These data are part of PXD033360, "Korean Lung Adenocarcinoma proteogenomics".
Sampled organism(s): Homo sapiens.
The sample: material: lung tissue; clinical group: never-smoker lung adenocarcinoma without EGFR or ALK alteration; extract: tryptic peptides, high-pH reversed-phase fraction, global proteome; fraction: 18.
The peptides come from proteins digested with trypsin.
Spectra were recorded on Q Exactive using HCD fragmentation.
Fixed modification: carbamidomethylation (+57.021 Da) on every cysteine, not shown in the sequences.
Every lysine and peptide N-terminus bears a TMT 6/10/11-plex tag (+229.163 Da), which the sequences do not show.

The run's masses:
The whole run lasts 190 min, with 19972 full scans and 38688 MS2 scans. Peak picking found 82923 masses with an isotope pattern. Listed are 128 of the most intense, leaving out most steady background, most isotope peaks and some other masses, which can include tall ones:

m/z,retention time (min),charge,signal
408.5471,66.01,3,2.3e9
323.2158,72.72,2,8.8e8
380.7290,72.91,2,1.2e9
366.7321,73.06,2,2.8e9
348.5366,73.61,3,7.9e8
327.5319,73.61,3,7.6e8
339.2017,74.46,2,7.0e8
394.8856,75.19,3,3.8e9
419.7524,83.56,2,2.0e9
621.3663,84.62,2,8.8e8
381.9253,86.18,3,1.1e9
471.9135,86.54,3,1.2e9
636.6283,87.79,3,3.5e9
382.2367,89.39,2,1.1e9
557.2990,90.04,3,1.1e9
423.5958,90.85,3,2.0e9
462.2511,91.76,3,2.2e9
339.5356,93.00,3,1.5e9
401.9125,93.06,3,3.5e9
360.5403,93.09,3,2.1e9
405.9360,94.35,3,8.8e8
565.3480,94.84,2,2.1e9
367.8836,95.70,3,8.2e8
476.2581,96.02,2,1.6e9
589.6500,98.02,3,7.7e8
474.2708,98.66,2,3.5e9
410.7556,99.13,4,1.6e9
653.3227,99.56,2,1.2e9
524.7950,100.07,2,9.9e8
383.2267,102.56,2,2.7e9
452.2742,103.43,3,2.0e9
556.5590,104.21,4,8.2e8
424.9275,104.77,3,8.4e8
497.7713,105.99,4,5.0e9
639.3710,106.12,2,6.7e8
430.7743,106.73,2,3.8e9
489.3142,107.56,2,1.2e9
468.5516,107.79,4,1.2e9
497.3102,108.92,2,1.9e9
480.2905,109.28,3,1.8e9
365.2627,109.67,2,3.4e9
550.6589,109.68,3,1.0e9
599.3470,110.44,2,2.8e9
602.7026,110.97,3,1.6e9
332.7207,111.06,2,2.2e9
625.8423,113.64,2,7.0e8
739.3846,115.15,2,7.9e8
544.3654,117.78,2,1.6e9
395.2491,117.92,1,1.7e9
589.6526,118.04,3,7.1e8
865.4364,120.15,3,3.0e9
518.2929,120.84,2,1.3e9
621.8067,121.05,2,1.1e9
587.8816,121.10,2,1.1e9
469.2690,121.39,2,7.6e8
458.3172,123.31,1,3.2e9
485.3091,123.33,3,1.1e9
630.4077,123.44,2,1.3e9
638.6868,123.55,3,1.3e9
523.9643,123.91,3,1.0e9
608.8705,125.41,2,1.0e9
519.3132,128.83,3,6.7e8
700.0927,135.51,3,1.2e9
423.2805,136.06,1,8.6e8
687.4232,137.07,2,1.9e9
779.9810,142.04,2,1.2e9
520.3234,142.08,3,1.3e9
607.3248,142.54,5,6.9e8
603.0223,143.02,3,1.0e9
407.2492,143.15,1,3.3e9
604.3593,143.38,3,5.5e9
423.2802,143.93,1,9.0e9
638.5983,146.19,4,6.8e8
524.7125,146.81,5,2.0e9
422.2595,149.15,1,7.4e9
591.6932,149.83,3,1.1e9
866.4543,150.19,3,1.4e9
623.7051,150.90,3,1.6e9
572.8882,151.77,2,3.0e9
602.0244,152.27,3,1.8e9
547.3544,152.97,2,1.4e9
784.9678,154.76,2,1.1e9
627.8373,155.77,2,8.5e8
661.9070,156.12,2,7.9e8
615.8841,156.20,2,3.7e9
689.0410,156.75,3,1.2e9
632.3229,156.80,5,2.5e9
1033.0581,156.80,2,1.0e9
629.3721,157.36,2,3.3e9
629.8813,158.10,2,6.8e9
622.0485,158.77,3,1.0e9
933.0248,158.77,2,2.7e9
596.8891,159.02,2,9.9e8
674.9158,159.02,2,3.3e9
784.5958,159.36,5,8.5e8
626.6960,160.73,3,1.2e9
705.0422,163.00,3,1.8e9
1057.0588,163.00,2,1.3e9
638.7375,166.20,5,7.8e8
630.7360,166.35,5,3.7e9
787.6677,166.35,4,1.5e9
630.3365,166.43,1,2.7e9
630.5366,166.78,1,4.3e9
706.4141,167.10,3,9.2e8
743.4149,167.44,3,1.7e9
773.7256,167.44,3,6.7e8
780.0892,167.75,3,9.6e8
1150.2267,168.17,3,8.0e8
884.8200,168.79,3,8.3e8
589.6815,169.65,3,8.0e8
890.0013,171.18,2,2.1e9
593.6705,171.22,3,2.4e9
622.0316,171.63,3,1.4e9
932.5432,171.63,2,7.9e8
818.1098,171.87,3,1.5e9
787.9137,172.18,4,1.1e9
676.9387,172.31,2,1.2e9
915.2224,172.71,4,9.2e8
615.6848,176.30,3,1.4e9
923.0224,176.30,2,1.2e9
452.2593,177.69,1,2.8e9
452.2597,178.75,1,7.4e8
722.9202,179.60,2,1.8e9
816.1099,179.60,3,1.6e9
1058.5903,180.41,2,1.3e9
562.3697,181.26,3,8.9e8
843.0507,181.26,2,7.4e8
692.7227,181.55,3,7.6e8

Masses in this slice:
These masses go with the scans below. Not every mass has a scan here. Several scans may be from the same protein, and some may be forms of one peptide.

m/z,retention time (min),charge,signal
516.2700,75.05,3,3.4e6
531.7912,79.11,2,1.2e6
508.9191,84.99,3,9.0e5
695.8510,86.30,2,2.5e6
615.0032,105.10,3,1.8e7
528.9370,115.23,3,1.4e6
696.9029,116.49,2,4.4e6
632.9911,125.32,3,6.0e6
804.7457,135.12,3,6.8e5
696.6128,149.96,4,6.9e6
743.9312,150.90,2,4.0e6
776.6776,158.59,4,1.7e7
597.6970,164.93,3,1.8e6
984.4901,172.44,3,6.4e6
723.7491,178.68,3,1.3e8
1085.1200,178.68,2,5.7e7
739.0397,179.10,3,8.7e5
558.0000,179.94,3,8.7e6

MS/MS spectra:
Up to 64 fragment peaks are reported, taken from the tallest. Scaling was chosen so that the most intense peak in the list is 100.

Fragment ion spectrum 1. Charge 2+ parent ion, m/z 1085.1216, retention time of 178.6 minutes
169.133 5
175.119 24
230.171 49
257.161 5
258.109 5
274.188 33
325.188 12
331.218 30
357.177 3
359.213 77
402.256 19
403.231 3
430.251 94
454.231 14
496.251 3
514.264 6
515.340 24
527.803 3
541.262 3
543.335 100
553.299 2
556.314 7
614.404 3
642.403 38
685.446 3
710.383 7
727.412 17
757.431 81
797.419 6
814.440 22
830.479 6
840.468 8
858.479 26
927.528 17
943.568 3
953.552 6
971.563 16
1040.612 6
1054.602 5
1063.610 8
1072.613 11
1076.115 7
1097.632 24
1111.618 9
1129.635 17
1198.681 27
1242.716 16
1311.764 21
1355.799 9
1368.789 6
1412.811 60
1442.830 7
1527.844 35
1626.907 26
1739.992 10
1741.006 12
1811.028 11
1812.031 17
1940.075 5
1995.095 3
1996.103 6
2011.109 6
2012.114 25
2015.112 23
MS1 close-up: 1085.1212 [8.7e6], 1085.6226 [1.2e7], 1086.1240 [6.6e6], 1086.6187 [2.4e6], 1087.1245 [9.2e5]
Interpreted peaks:
mz,ion
543.34,b(3)
430.25,b(2)
757.43,b(5)
359.21,b(1)
1412.81,y(13)
230.17,whole tag
642.40,b(4)
1527.84,y(14)
274.19,y(2)
331.22,a(1)
1198.68,y(11)
1626.91,y(15)
858.48,b(6)
515.34,a(3)
1097.63,y(10)
175.12,y(1)
814.44,y(7)
1311.76,y(12)
402.26,a(2)
1812.03,y(17) 13C
1129.64,b(9)
727.41,y(6)
927.53,y(8)
1242.72,b(10)
971.56,b(7)
454.23,internal-PVQE
1741.01,y(16) 13C
325.19,internal-PVQ
1811.03,y(17)
1072.61,b(8)
1739.99,y(16)
1355.80,b(11)
1111.62,b(9)-H2O
840.47,b(6)-H2O
1076.12,prec-H2O++
710.38,y(6)-NH3
1442.83,b(12)
953.55,b(7)-H2O
797.42,y(7)-NH3
830.48,a(6)
514.26,y(4)-NH3
1040.61,y(9)
258.11,internal-QE
1054.60,b(8)-H2O
257.16,y(2)-NH3
403.23,y(3)
943.57,a(7)
357.18,internal-VQE
614.40,a(4)
553.30,internal-PVQEV
Proposed sequence: EALVDTLTGILSPVQEVR
Conf.: high
Alternative assignments: none close
Protein: Importin-9 (IPO9, Q96P70)

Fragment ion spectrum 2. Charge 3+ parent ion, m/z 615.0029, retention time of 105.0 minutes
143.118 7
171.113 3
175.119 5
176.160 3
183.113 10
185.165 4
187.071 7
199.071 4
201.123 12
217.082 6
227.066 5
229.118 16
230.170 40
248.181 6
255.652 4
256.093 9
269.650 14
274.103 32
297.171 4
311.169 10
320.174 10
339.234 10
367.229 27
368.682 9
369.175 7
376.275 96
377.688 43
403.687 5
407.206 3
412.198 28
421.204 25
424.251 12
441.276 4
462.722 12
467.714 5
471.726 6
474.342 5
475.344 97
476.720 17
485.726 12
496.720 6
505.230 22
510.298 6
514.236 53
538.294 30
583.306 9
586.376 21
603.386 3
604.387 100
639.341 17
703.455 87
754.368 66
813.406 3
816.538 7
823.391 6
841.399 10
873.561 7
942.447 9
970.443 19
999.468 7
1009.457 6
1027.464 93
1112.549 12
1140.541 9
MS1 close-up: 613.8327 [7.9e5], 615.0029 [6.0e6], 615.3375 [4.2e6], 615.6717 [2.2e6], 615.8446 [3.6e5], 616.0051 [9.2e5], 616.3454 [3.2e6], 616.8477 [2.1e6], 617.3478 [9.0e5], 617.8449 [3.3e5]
Interpreted peaks:
mz,ion
604.39,y(3)
475.34,y(2)
376.28,y(1)
1027.46,b(8)
703.46,y(4)
754.37,b(5)
514.24,b(8)++
377.69,b(5)++
230.17,whole tag
274.10,internal-SEG
538.29,b(3)
412.20,b(6)-H2O++
367.23,b(1)
421.20,b(6)++
505.23,b(8)-H2O++
586.38,y(3)-H2O
970.44,b(7)
639.34,b(4)
476.72,b(7)-H2O++
229.12,internal-VE
269.65,b(3)++
1112.55,a(9)
201.12,internal-VE-CO
485.73,b(7)++
424.25,b(2)
320.17,b(4)++
841.40,b(6)
339.23,a(1)
311.17,b(4)-H2O++
1140.54,b(9)
368.68,b(5)-H2O++
942.45,a(7)
256.09,internal-SEG-H2O
143.12,internal-GI-CO
187.07,internal-EG
369.18,b(5)-NH3++
999.47,a(8)
873.56,y(6)
816.54,y(5)
823.39,b(6)-H2O
1009.46,b(8)-H2O
217.08,internal-TD
510.30,a(3)
199.07,internal-TD-H2O
813.41,a(6)
171.11,internal-GI
Proposed sequence: HGNTDSEGIVEVK
Conf.: high
Alternative assignments: none close
Protein: Complement factor I (CFI, P05156)

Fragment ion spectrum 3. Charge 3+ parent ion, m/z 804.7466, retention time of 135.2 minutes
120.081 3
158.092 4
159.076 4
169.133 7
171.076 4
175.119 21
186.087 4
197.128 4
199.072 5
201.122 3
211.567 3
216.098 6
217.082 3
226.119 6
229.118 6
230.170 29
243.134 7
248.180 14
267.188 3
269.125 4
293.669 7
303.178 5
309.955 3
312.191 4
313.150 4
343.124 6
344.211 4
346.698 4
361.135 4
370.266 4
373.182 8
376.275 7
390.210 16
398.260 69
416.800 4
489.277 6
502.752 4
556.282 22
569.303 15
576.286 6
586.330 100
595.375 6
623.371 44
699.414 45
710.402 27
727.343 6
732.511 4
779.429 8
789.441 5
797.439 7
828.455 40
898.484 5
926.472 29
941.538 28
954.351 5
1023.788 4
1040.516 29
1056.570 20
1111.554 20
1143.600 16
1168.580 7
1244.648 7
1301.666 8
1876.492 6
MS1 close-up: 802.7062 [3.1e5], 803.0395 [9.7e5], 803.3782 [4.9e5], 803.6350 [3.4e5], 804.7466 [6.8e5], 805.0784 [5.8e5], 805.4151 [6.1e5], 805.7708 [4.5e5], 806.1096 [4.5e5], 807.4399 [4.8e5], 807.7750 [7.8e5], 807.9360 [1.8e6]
Interpreted peaks:
mz,ion
586.33,y(5)
398.26,b(2)
699.41,y(6)
623.37,b(4)
828.46,y(7)
1040.52,b(8)
230.17,whole tag
926.47,b(7)
941.54,y(8)
710.40,b(5)
175.12,y(1)
1056.57,y(9)
1111.55,b(9)
390.21,y(3)
1143.60,y(10)
569.30,y(5)-NH3
1301.67,y(12)
779.43,b(6)-H2O
373.18,y(3)-NH3
1168.58,b(10)
293.67,y(5)++
1244.65,y(11)
169.13,internal-PV-CO
243.13,internal-LE
797.44,b(6)
595.38,a(4)
216.10,internal-QS
489.28,y(4)
226.12,internal-PQ
229.12,internal-DL
898.48,a(7)
199.07,internal-SE-H2O
303.18,y(2)
370.27,a(2)
186.09,internal-NA
313.15,internal-PQS
158.09,y(1)-NH3
197.13,internal-PV
361.14,internal-GTSD
159.08,internal-GT
217.08,internal-SE
201.12,internal-DL-CO
Proposed sequence: PAPQSSENAGTSDLELPVSQR
Conf.: high
Alternative assignments: none close
Protein: Rho GTPase-activating protein 21 (ARHGAP21, Q5T5U3)

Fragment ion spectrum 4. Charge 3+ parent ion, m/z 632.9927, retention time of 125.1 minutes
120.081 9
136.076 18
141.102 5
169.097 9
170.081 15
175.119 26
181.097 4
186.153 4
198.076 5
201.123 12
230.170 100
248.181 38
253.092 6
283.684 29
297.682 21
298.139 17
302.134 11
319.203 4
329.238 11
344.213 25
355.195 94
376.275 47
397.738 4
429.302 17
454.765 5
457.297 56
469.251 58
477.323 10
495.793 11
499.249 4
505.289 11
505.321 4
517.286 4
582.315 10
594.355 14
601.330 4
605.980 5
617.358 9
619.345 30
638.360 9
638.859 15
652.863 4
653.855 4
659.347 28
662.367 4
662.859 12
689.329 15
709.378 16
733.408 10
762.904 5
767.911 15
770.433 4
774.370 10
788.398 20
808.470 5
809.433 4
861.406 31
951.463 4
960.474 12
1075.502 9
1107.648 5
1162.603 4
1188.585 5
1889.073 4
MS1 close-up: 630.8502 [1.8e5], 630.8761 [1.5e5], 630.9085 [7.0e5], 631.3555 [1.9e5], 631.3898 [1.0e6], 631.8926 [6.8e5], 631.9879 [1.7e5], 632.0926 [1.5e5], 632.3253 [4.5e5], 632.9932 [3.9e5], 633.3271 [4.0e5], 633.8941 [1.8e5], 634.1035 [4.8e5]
Interpreted peaks:
mz,ion
230.17,whole tag
355.20,b(4)++
469.25,b(6)++
457.30,b(2)
861.41,y(7)
659.35,y(5)
175.12,y(1)
344.21,b(1)
297.68,b(3)++
788.40,b(12)-H2O++
429.30,a(2)
709.38,b(4)
594.36,b(3)
960.47,y(8)
302.13,internal-DVS
774.37,y(6)
1075.50,y(9)
253.09,internal-HD
1188.59,y(10)
Proposed sequence: NLHDLDVSDNQLER
Conf.: high
Alternative assignments: none close
Protein: Vasorin (VASN, Q6EMK4)

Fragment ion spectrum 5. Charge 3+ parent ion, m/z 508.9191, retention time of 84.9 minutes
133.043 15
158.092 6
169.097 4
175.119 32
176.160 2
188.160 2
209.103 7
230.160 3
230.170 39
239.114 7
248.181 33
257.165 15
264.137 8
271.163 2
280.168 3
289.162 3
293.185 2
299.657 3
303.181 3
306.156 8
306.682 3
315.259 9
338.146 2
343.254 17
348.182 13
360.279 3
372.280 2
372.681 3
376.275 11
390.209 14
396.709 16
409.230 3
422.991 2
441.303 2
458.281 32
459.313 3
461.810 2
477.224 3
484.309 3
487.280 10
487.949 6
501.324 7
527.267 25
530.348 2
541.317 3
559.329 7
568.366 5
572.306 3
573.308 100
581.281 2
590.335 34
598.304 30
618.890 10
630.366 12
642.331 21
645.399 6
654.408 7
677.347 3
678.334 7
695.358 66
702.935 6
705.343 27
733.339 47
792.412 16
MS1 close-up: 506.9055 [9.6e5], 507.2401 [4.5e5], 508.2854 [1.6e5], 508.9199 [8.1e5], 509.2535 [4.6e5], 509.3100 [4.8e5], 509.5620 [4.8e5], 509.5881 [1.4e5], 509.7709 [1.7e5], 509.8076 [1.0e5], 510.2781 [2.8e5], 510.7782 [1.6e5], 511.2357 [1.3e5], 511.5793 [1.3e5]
Interpreted peaks:
mz,ion
573.31,b(3)
695.36,y(6)
733.34,b(4)
230.17,whole tag
175.12,y(1)
458.28,b(2)
598.30,y(5)
705.34,a(4)
527.27,y(4)
343.25,b(1)
396.71,y(7)++
792.41,y(7)
133.04,imm(C(cam))
390.21,y(3)
348.18,y(6)++
315.26,a(1)
264.14,y(4)++
306.16,internal-PAH
209.10,internal-AH
678.33,y(6)-NH3
239.11,internal-HT
158.09,y(1)-NH3
169.10,internal-PA
289.16,y(2)
299.66,y(5)++
677.35,y(6)-H2O
581.28,y(5)-NH3
Proposed sequence: LDDCPPAHTNR
Conf.: high
Alternative assignments: none close
Protein: Rho GTPase-activating protein 21 (ARHGAP21, Q5T5U3)

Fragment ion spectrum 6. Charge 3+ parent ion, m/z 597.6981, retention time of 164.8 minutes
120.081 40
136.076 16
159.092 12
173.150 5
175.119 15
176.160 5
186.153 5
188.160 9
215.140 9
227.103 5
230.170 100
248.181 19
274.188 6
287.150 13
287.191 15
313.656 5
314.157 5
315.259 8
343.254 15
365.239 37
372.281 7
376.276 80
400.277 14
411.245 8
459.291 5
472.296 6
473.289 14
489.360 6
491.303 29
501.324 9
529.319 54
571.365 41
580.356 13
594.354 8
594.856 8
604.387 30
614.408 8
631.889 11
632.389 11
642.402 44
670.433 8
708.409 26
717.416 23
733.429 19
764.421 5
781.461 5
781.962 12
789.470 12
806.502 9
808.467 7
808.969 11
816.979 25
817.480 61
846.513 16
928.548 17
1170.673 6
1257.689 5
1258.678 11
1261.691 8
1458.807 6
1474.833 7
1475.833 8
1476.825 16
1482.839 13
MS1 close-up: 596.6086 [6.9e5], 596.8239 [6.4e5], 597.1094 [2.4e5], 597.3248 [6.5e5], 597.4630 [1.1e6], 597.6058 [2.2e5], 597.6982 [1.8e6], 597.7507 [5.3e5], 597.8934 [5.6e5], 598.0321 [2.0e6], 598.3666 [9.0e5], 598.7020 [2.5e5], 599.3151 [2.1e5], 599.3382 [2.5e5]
Interpreted peaks:
mz,ion
230.17,whole tag
376.28,y(1)
529.32,b(3)
642.40,b(4)
120.08,imm(F)
604.39,y(3)
491.30,y(2)
708.41,b(10)++
733.43,y(4)
928.55,b(6)-NH3
846.51,y(5)
287.19,b(1)
473.29,b(6)++
400.28,b(2)
789.47,b(5)
632.39,y(8)++ 13C
631.89,y(8)++
501.32,a(3)
614.41,a(4)
594.86,b(8)++ 13C
594.35,b(8)++
372.28,a(2)
1170.67,b(8)-NH3
Proposed sequence: GLELFRLELDK
Conf.: high
Alternative assignments: none close
Protein: Protein Njmu-R1 (C17orf75, Q9HAS0)

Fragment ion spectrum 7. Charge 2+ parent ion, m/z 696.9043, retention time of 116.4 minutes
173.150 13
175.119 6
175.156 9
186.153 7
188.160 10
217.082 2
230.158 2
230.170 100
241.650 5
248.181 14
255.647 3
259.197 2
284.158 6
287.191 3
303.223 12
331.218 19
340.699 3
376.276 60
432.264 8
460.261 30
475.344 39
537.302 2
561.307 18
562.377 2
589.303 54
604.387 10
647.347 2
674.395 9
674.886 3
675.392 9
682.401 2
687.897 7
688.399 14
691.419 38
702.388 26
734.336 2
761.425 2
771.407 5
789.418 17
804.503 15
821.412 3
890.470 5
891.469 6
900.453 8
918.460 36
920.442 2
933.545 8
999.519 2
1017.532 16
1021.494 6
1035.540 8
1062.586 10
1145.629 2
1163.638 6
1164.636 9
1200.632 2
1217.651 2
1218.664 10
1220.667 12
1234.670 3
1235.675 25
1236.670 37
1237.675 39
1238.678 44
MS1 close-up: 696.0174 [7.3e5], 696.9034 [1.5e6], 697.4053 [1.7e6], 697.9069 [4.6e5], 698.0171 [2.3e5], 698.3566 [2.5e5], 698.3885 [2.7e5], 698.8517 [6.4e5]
Interpreted peaks:
mz,ion
230.17,whole tag
376.28,y(1)
589.30,b(3)
475.34,y(2)
691.42,y(4)
918.46,b(6)
460.26,b(2)
702.39,b(4)
331.22,b(1)
561.31,a(3)
789.42,b(5)
1017.53,b(7)
804.50,y(5)
303.22,a(1)
604.39,y(3)
1062.59,y(7)
674.40,y(4)-NH3
933.55,y(6)
900.45,b(6)-H2O
432.26,a(2)
687.90,prec-H2O++
890.47,a(6)
771.41,b(5)-H2O
999.52,b(7)-H2O
217.08,internal-SE
761.43,a(5)
Proposed sequence: TEEISEVK
Conf.: high
Alternative assignments: none close
Protein: Amyloid-beta precursor protein (APP, P05067)

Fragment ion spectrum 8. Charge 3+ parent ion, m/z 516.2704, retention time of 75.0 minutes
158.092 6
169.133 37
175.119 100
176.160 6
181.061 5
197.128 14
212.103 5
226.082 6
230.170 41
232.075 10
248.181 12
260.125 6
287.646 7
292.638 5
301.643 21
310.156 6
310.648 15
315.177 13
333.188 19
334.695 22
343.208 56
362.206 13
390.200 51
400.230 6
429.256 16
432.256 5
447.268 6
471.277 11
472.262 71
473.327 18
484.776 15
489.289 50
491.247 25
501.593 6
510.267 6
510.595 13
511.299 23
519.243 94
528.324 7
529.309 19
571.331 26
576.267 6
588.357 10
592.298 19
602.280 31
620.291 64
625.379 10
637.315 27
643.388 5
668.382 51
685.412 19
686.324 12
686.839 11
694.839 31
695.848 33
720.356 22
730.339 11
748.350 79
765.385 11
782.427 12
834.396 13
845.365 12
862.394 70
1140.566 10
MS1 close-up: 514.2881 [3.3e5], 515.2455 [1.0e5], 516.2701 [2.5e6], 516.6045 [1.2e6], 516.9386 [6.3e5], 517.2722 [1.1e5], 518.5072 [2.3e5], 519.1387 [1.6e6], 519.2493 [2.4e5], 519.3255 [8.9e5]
Interpreted peaks:
mz,ion
175.12,y(1)
519.24,b(2)
748.35,b(4)
472.26,y(4)-NH3
862.39,b(5)
620.29,b(3)
343.21,y(6)++
668.38,y(6)-NH3
390.20,b(1)
489.29,y(4)
230.17,whole tag
169.13,internal-PV-CO
602.28,b(3)-H2O
571.33,y(5)-NH3
491.25,a(2)
511.30,internal-PVSAR
334.70,y(6)-NH3++
720.36,a(4)
685.41,y(6)
592.30,a(3)
197.13,internal-PV
834.40,a(5)
510.60,prec-NH3+++
362.21,a(1)
315.18,internal-SAR
782.43,y(7)-NH3
845.37,b(5)-NH3
730.34,b(4)-H2O
686.84,b(10)++
471.28,y(4)-H2O
588.36,y(5)
1140.57,y(10)-NH3
400.23,y(7)++
158.09,y(1)-NH3
510.27,prec-H2O+++
212.10,internal-NP
Proposed sequence: CETQNPVSARR
Conf.: high
Alternative assignments: none close
Protein: Cell adhesion molecule CEACAM5 (CEACAM5, P06731)

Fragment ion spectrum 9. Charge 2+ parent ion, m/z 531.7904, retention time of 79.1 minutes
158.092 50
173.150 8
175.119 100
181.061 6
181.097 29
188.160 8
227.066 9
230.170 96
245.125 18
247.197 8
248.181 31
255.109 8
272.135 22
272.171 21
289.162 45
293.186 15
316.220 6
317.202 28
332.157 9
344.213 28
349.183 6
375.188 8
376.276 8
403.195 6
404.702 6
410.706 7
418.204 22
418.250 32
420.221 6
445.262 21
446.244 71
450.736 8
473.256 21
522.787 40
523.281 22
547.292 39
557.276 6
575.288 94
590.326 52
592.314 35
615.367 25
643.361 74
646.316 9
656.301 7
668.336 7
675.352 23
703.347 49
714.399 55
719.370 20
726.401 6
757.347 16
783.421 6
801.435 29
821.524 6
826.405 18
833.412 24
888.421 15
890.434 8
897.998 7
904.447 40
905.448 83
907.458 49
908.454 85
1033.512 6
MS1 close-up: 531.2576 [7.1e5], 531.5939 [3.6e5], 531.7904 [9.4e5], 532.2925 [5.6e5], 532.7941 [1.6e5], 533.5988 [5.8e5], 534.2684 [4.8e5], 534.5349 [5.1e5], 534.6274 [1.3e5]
Interpreted peaks:
mz,ion
175.12,y(1)
230.17,whole tag
643.36,b(4)
714.40,b(5)
590.33,y(6)
158.09,y(1)-NH3
522.79,prec-H2O++
801.44,b(6)
344.21,b(1)
615.37,a(4)
523.28,prec-NH3++
445.26,a(2)
473.26,b(2)
719.37,y(7)
245.13,y(2)-NH3
332.16,y(3)-NH3
403.20,y(4)-NH3
316.22,a(1)
420.22,y(4)
349.18,y(3)
783.42,b(6)-H2O
Proposed sequence: NEGLASSR
Conf.: high
Alternative assignments: none close
Protein: Armadillo repeat-containing X-linked protein 1 (ARMCX1, Q9P291)

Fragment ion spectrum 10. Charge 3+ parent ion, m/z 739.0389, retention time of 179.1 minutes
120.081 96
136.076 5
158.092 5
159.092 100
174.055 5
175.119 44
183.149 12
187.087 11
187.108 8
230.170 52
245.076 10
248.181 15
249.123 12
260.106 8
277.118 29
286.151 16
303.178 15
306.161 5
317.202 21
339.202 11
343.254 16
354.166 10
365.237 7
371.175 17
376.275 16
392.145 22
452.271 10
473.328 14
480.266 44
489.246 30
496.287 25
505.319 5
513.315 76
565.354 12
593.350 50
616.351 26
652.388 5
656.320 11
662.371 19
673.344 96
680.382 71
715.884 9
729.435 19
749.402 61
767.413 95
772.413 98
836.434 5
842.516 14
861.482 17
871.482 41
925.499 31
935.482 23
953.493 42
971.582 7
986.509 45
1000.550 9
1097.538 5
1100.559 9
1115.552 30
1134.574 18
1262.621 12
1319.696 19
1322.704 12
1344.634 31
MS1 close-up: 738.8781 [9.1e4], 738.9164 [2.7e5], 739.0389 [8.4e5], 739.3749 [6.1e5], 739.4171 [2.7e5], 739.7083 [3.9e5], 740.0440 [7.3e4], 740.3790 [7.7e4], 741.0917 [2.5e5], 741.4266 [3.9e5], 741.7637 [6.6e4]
Interpreted peaks:
mz,ion
159.09,imm(W)
772.41,y(6)
120.08,imm(F)
673.34,y(5)
767.41,b(5)
513.32,y(4)
680.38,b(4)
749.40,b(5)-H2O
230.17,whole tag
593.35,b(3)
986.51,y(8)
175.12,y(1)
480.27,b(2)
953.49,b(6)
871.48,y(7)
925.50,a(6)
1344.63,b(9)
1115.55,y(9)
277.12,internal-FE
496.29,y(4)-NH3
935.48,b(6)-H2O
392.15,internal-FED
317.20,b(1)
662.37,b(4)-H2O
371.18,internal-CPI
286.15,y(2)-NH3
303.18,y(2)
565.35,a(3)
249.12,internal-FE-CO
1262.62,y(10)
339.20,internal-PIQ
656.32,y(5)-NH3
245.08,internal-ED
452.27,a(2)
1100.56,b(7)
260.11,internal-VC
158.09,y(1)-NH3
1097.54,y(9)-H2O
136.08,imm(Y)
652.39,a(4)
Proposed sequence: SYLSSWFEDVVCPIQR
Conf.: high
Alternative assignments: none close
Protein: Protein Njmu-R1 (C17orf75, Q9HAS0)

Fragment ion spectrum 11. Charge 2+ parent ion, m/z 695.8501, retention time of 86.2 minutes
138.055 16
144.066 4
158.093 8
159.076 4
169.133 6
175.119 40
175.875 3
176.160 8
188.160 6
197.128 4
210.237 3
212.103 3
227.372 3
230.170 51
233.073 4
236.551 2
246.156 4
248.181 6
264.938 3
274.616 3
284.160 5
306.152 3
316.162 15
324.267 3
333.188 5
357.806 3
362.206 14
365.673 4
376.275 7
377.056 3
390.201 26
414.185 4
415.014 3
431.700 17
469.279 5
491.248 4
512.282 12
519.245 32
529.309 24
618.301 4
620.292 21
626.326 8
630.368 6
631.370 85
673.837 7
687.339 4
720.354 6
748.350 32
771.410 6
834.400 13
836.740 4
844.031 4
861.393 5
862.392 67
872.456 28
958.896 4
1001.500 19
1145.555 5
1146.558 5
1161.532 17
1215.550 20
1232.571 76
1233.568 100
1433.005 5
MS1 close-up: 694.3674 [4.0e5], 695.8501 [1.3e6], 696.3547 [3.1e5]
Against scan 8, this peptide measures about 156.10 Da lighter. Shared peaks include that scan's b(1), b(2), b(3), b(4), b(5) and y(1). Shifted by that mass: that scan's y(4) to 333.19 (y(3) here), y(6) to 529.31 (y(5) here).
Interpreted peaks:
mz,ion
862.39,b(5)
230.17,whole tag
175.12,y(1)
519.25,b(2)
748.35,b(4)
872.46,y(8)
390.20,b(1)
529.31,y(5)
620.29,b(3)
1001.50,y(9)
316.16,y(3)-NH3
362.21,a(1)
834.40,a(5)
512.28,y(5)-NH3
158.09,y(1)-NH3
626.33,y(6)-NH3
720.35,a(4)
169.13,internal-PV-CO
771.41,y(7)
1146.56,b(8) 13C
284.16,internal-PVS
1145.56,b(8)
333.19,y(3)
491.25,a(2)
687.34,prec-NH3++
197.13,internal-PV
246.16,y(2)
159.08,internal-SA
212.10,internal-NP
Proposed sequence: CETQNPVSAR
Conf.: high
Alternative assignments: none close
Protein: Cell adhesion molecule CEACAM5 (CEACAM5, P06731)

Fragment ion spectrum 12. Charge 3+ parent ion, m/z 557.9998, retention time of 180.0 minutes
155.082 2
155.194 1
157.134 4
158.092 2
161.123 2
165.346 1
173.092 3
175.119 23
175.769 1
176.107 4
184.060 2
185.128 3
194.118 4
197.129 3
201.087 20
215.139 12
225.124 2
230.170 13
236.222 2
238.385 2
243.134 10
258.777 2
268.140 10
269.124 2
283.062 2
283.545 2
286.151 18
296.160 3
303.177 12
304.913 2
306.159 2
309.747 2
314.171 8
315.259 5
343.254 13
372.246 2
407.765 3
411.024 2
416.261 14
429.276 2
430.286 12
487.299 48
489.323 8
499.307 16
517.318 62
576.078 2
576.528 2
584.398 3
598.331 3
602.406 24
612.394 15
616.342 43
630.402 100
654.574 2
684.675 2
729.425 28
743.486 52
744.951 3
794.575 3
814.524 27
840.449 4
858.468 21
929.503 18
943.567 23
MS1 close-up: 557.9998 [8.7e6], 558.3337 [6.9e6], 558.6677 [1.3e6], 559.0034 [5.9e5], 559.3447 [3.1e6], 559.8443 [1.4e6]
Interpreted peaks:
mz,ion
630.40,b(4)
517.32,b(3)
743.49,b(5)
487.30,y(4)
616.34,y(5)
729.43,y(6)
814.52,b(6)
602.41,a(4)
175.12,y(1)
943.57,b(7)
858.47,y(7)
201.09,internal-AE
286.15,y(2)-NH3
929.50,y(8)
499.31,b(3)-H2O
612.39,b(4)-H2O
416.26,y(3)
230.17,whole tag
343.25,b(1)
303.18,y(2)
430.29,b(2)
215.14,internal-EL-CO
243.13,internal-EL
489.32,a(3)
314.17,internal-LAE
315.26,a(1)
840.45,y(7)-H2O
157.13,internal-LA-CO
598.33,y(5)-H2O
173.09,internal-AE-CO
185.13,internal-LA
296.16,internal-LAE-H2O
225.12,internal-EL-H2O
158.09,y(1)-NH3
Proposed sequence: ISSLLAELEAIQR
Conf.: high
Alternative assignments: none close
Protein: Transcription termination factor 2 (TTF2, Q9UNY4)

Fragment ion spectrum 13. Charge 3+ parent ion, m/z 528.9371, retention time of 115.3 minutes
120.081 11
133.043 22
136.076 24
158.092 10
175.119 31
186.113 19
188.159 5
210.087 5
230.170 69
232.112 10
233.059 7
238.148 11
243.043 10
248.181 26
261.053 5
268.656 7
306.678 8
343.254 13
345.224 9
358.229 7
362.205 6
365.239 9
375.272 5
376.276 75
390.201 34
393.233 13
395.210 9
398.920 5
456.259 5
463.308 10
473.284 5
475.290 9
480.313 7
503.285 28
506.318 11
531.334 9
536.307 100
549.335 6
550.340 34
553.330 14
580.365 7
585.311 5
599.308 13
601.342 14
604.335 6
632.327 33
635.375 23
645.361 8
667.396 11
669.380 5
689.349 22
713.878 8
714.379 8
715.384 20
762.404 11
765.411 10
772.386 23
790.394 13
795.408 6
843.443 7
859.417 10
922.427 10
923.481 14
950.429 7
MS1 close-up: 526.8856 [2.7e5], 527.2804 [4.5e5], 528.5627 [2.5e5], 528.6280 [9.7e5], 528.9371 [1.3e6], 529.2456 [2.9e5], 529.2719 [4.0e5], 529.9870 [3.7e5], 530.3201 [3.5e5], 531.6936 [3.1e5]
Interpreted peaks:
mz,ion
536.31,y(2)
376.28,y(1)
230.17,whole tag
390.20,b(1)
632.33,b(3)
503.29,b(2)
635.38,y(3)
772.39,b(5)-H2O
133.04,imm(C(cam))
689.35,b(4)
790.39,b(5)
762.40,a(5)
922.43,a(6)
475.29,a(2)
950.43,b(6)
268.66,y(2)++
795.41,y(4)
604.34,a(3)
362.21,a(1)
Proposed sequence: CIEGTCVCK
Conf.: high
Alternative assignments: none close
Protein: Complement factor I (CFI, P05156)

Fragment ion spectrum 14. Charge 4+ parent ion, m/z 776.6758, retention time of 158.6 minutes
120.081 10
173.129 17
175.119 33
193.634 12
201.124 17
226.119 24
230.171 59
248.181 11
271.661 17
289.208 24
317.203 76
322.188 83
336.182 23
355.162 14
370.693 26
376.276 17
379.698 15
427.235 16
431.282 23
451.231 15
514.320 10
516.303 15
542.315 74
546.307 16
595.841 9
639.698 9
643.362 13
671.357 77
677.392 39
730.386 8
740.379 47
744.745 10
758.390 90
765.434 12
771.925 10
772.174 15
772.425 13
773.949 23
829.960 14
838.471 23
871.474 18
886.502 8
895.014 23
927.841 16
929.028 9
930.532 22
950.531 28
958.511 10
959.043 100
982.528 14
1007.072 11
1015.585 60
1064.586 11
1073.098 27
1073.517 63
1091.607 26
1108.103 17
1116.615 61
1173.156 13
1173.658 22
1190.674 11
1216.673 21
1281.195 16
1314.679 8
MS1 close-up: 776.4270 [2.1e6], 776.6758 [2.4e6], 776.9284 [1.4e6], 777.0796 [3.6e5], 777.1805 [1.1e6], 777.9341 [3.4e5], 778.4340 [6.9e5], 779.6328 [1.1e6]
Interpreted peaks:
mz,ion
959.04,y(15)++
758.39,b(5)
322.19,y(2)
671.36,b(4)
317.20,b(1)
542.32,b(3)
1116.62,y(18)++
1015.59,y(16)++
230.17,whole tag
740.38,b(5)-H2O
677.39,y(16)+++
175.12,y(1)
950.53,y(15)-NH3++
1073.10,y(17)++
1091.61,y(7)
289.21,a(1)
226.12,y(3)++
838.47,y(12)++
773.95,y(11)++
895.01,y(13)++
930.53,y(14)++
1173.66,y(8)-NH3
1216.67,y(20)++
871.47,b(6)
173.13,internal-SL-CO
201.12,internal-SL
1108.10,y(18)-NH3++
1281.20,y(21)++
546.31,y(7)++
927.84,b(22)+++
772.17,prec-NH3++++
451.23,y(3)
516.30,y(11)+++
829.96,y(12)-NH3++
355.16,internal-PQE
1173.16,y(19)++
643.36,a(4)
772.43,prec-NH3++++ 13C
765.43,y(11)-NH3++
1007.07,y(16)-NH3++
1064.59,y(17)-NH3++
1190.67,y(8)
120.08,imm(F)
514.32,a(3)
771.93,prec-H2O++++
744.75,y(18)+++
958.51,b(7)
639.70,y(15)+++
595.84,y(8)++
1314.68,b(11)
886.50,y(13)-NH3++
Proposed sequence: SPQESLSDLGAIESLRVPGKEEFR via the M+1 peak
Conf.: high
Alternative assignments: none close
Protein: Syndetin (VPS50, Q96JG6)

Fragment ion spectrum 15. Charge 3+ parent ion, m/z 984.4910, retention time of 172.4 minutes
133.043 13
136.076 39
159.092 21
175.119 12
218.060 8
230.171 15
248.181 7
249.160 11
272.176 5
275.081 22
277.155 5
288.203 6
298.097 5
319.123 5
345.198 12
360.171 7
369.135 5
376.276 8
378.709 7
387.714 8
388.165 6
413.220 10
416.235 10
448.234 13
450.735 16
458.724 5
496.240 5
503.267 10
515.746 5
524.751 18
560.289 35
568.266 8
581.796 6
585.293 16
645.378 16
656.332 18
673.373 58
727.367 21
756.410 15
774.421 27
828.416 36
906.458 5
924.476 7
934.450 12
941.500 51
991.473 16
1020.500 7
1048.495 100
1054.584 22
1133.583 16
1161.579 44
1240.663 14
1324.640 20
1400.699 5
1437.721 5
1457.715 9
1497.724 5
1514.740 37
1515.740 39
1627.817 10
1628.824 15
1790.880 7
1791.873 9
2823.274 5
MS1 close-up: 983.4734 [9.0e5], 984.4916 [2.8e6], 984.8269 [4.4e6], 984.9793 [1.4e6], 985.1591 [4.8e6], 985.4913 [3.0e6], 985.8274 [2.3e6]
Interpreted peaks:
mz,ion
1048.50,b(9)
673.37,b(5)
941.50,y(8)
1161.58,b(10)
136.08,imm(Y)
1515.74,y(13) 13C
1514.74,y(13)
828.42,y(7)
560.29,b(4)
774.42,b(6)
275.08,internal-CGG
1054.58,y(9)
159.09,imm(W)
727.37,y(6)
1324.64,b(11)
656.33,y(5)
1133.58,a(10)
991.47,b(8)
645.38,a(5)
585.29,y(4)
230.17,whole tag
756.41,b(6)-H2O
1628.82,y(14) 13C
1240.66,y(10)
448.23,y(3)
133.04,imm(C(cam))
934.45,b(7)
345.20,b(1)
175.12,y(1)
249.16,internal-IY-CO
1627.82,y(14)
416.24,b(2)
503.27,b(3)
1791.87,y(15) 13C
1457.72,y(12)
568.27,y(4)-NH3
218.06,internal-CG
1790.88,y(15)
1020.50,a(9)
924.48,y(8)-NH3
388.17,internal-CGGI
288.20,y(2)
277.16,internal-IY
298.10,internal-HC
1400.70,y(11)
1497.72,y(13)-NH3
906.46,a(7)
369.14,internal-AHC
1437.72,b(12)
Proposed sequence: DASGITCGGIYIGGCWILTAAHCLR
Conf.: high
Alternative assignments: none close
Protein: Complement factor I (CFI, P05156)

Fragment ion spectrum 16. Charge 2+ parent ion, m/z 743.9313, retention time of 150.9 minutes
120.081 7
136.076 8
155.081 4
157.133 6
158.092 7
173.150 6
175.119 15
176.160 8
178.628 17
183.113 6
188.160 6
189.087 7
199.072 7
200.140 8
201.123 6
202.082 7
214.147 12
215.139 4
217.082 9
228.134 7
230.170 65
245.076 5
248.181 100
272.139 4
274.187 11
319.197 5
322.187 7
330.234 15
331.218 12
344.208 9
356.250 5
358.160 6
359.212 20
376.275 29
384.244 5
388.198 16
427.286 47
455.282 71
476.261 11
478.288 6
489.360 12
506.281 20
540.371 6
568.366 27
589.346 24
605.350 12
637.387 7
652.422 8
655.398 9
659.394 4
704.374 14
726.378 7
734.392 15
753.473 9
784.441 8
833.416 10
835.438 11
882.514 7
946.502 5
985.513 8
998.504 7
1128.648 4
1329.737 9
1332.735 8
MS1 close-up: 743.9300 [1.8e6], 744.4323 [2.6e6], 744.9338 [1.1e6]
Interpreted peaks:
mz,ion
230.17,whole tag
376.28,y(1)
506.28,b(2)
359.21,b(1)
734.39,b(4)
489.36,y(2)
331.22,a(1)
605.35,b(3)
835.44,b(5)
753.47,y(4)
652.42,y(3)
136.08,imm(Y)
998.50,b(6)
120.08,imm(F)
882.51,y(5)
478.29,a(2)
1128.65,y(7)
Proposed sequence: EFVETYIK
Conf.: high
Alternative assignments: none close
Protein: Syndetin (VPS50, Q96JG6)

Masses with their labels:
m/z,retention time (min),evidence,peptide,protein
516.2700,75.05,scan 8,CETQNPVSARR,CEACAM5
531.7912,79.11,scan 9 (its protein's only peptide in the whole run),NEGLASSR,ARMCX1 (rests on one peptide)
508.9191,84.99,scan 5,LDDCPPAHTNR,ARHGAP21
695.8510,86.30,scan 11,CETQNPVSAR,CEACAM5
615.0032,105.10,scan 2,HGNTDSEGIVEVK,CFI
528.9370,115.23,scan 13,CIEGTCVCK,CFI
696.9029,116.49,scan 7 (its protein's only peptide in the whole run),TEEISEVK,APP (rests on one peptide)
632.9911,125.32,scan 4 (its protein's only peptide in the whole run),NLHDLDVSDNQLER,VASN (rests on one peptide)
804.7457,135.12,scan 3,PAPQSSENAGTSDLELPVSQR,ARHGAP21
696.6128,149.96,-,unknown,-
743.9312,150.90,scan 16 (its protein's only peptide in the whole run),EFVETYIK,VPS50 (rests on one peptide)
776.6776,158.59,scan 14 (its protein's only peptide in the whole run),SPQESLSDLGAIESLRVPGKEEFR via the M+1 peak,VPS50 (rests on one peptide)
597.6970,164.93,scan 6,GLELFRLELDK,C17orf75
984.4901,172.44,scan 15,DASGITCGGIYIGGCWILTAAHCLR,CFI
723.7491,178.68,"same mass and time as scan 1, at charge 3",EALVDTLTGILSPVQEVR,IPO9
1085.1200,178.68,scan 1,EALVDTLTGILSPVQEVR,IPO9
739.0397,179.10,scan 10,SYLSSWFEDVVCPIQR,C17orf75
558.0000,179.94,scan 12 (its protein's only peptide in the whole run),ISSLLAELEAIQR,TTF2 (rests on one peptide)

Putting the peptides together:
- Scans 2, 13 and 15: 3 peptides of Complement factor I (CFI, P05156). These scans cover residues 54-62, 118-130 and 359-383 of its 583 residues.
- Scans 3 and 5: 2 peptides of Rho GTPase-activating protein 21 (ARHGAP21, Q5T5U3). These scans cover residues 692-712 and 1149-1159 of its 1958 residues.
- Scans 6 and 10: 2 peptides of Protein Njmu-R1 (C17orf75, Q9HAS0). These scans cover residues 161-171 and 193-208 of its 396 residues.
- Scans 8 and 11: 2 peptides of Cell adhesion molecule CEACAM5 (CEACAM5, P06731). These scans cover residues 215-225 of its 702 residues.
- Scans 14 and 16: 2 peptides of Syndetin (VPS50, Q96JG6). These scans cover residues 15-38 and 901-908 of its 964 residues.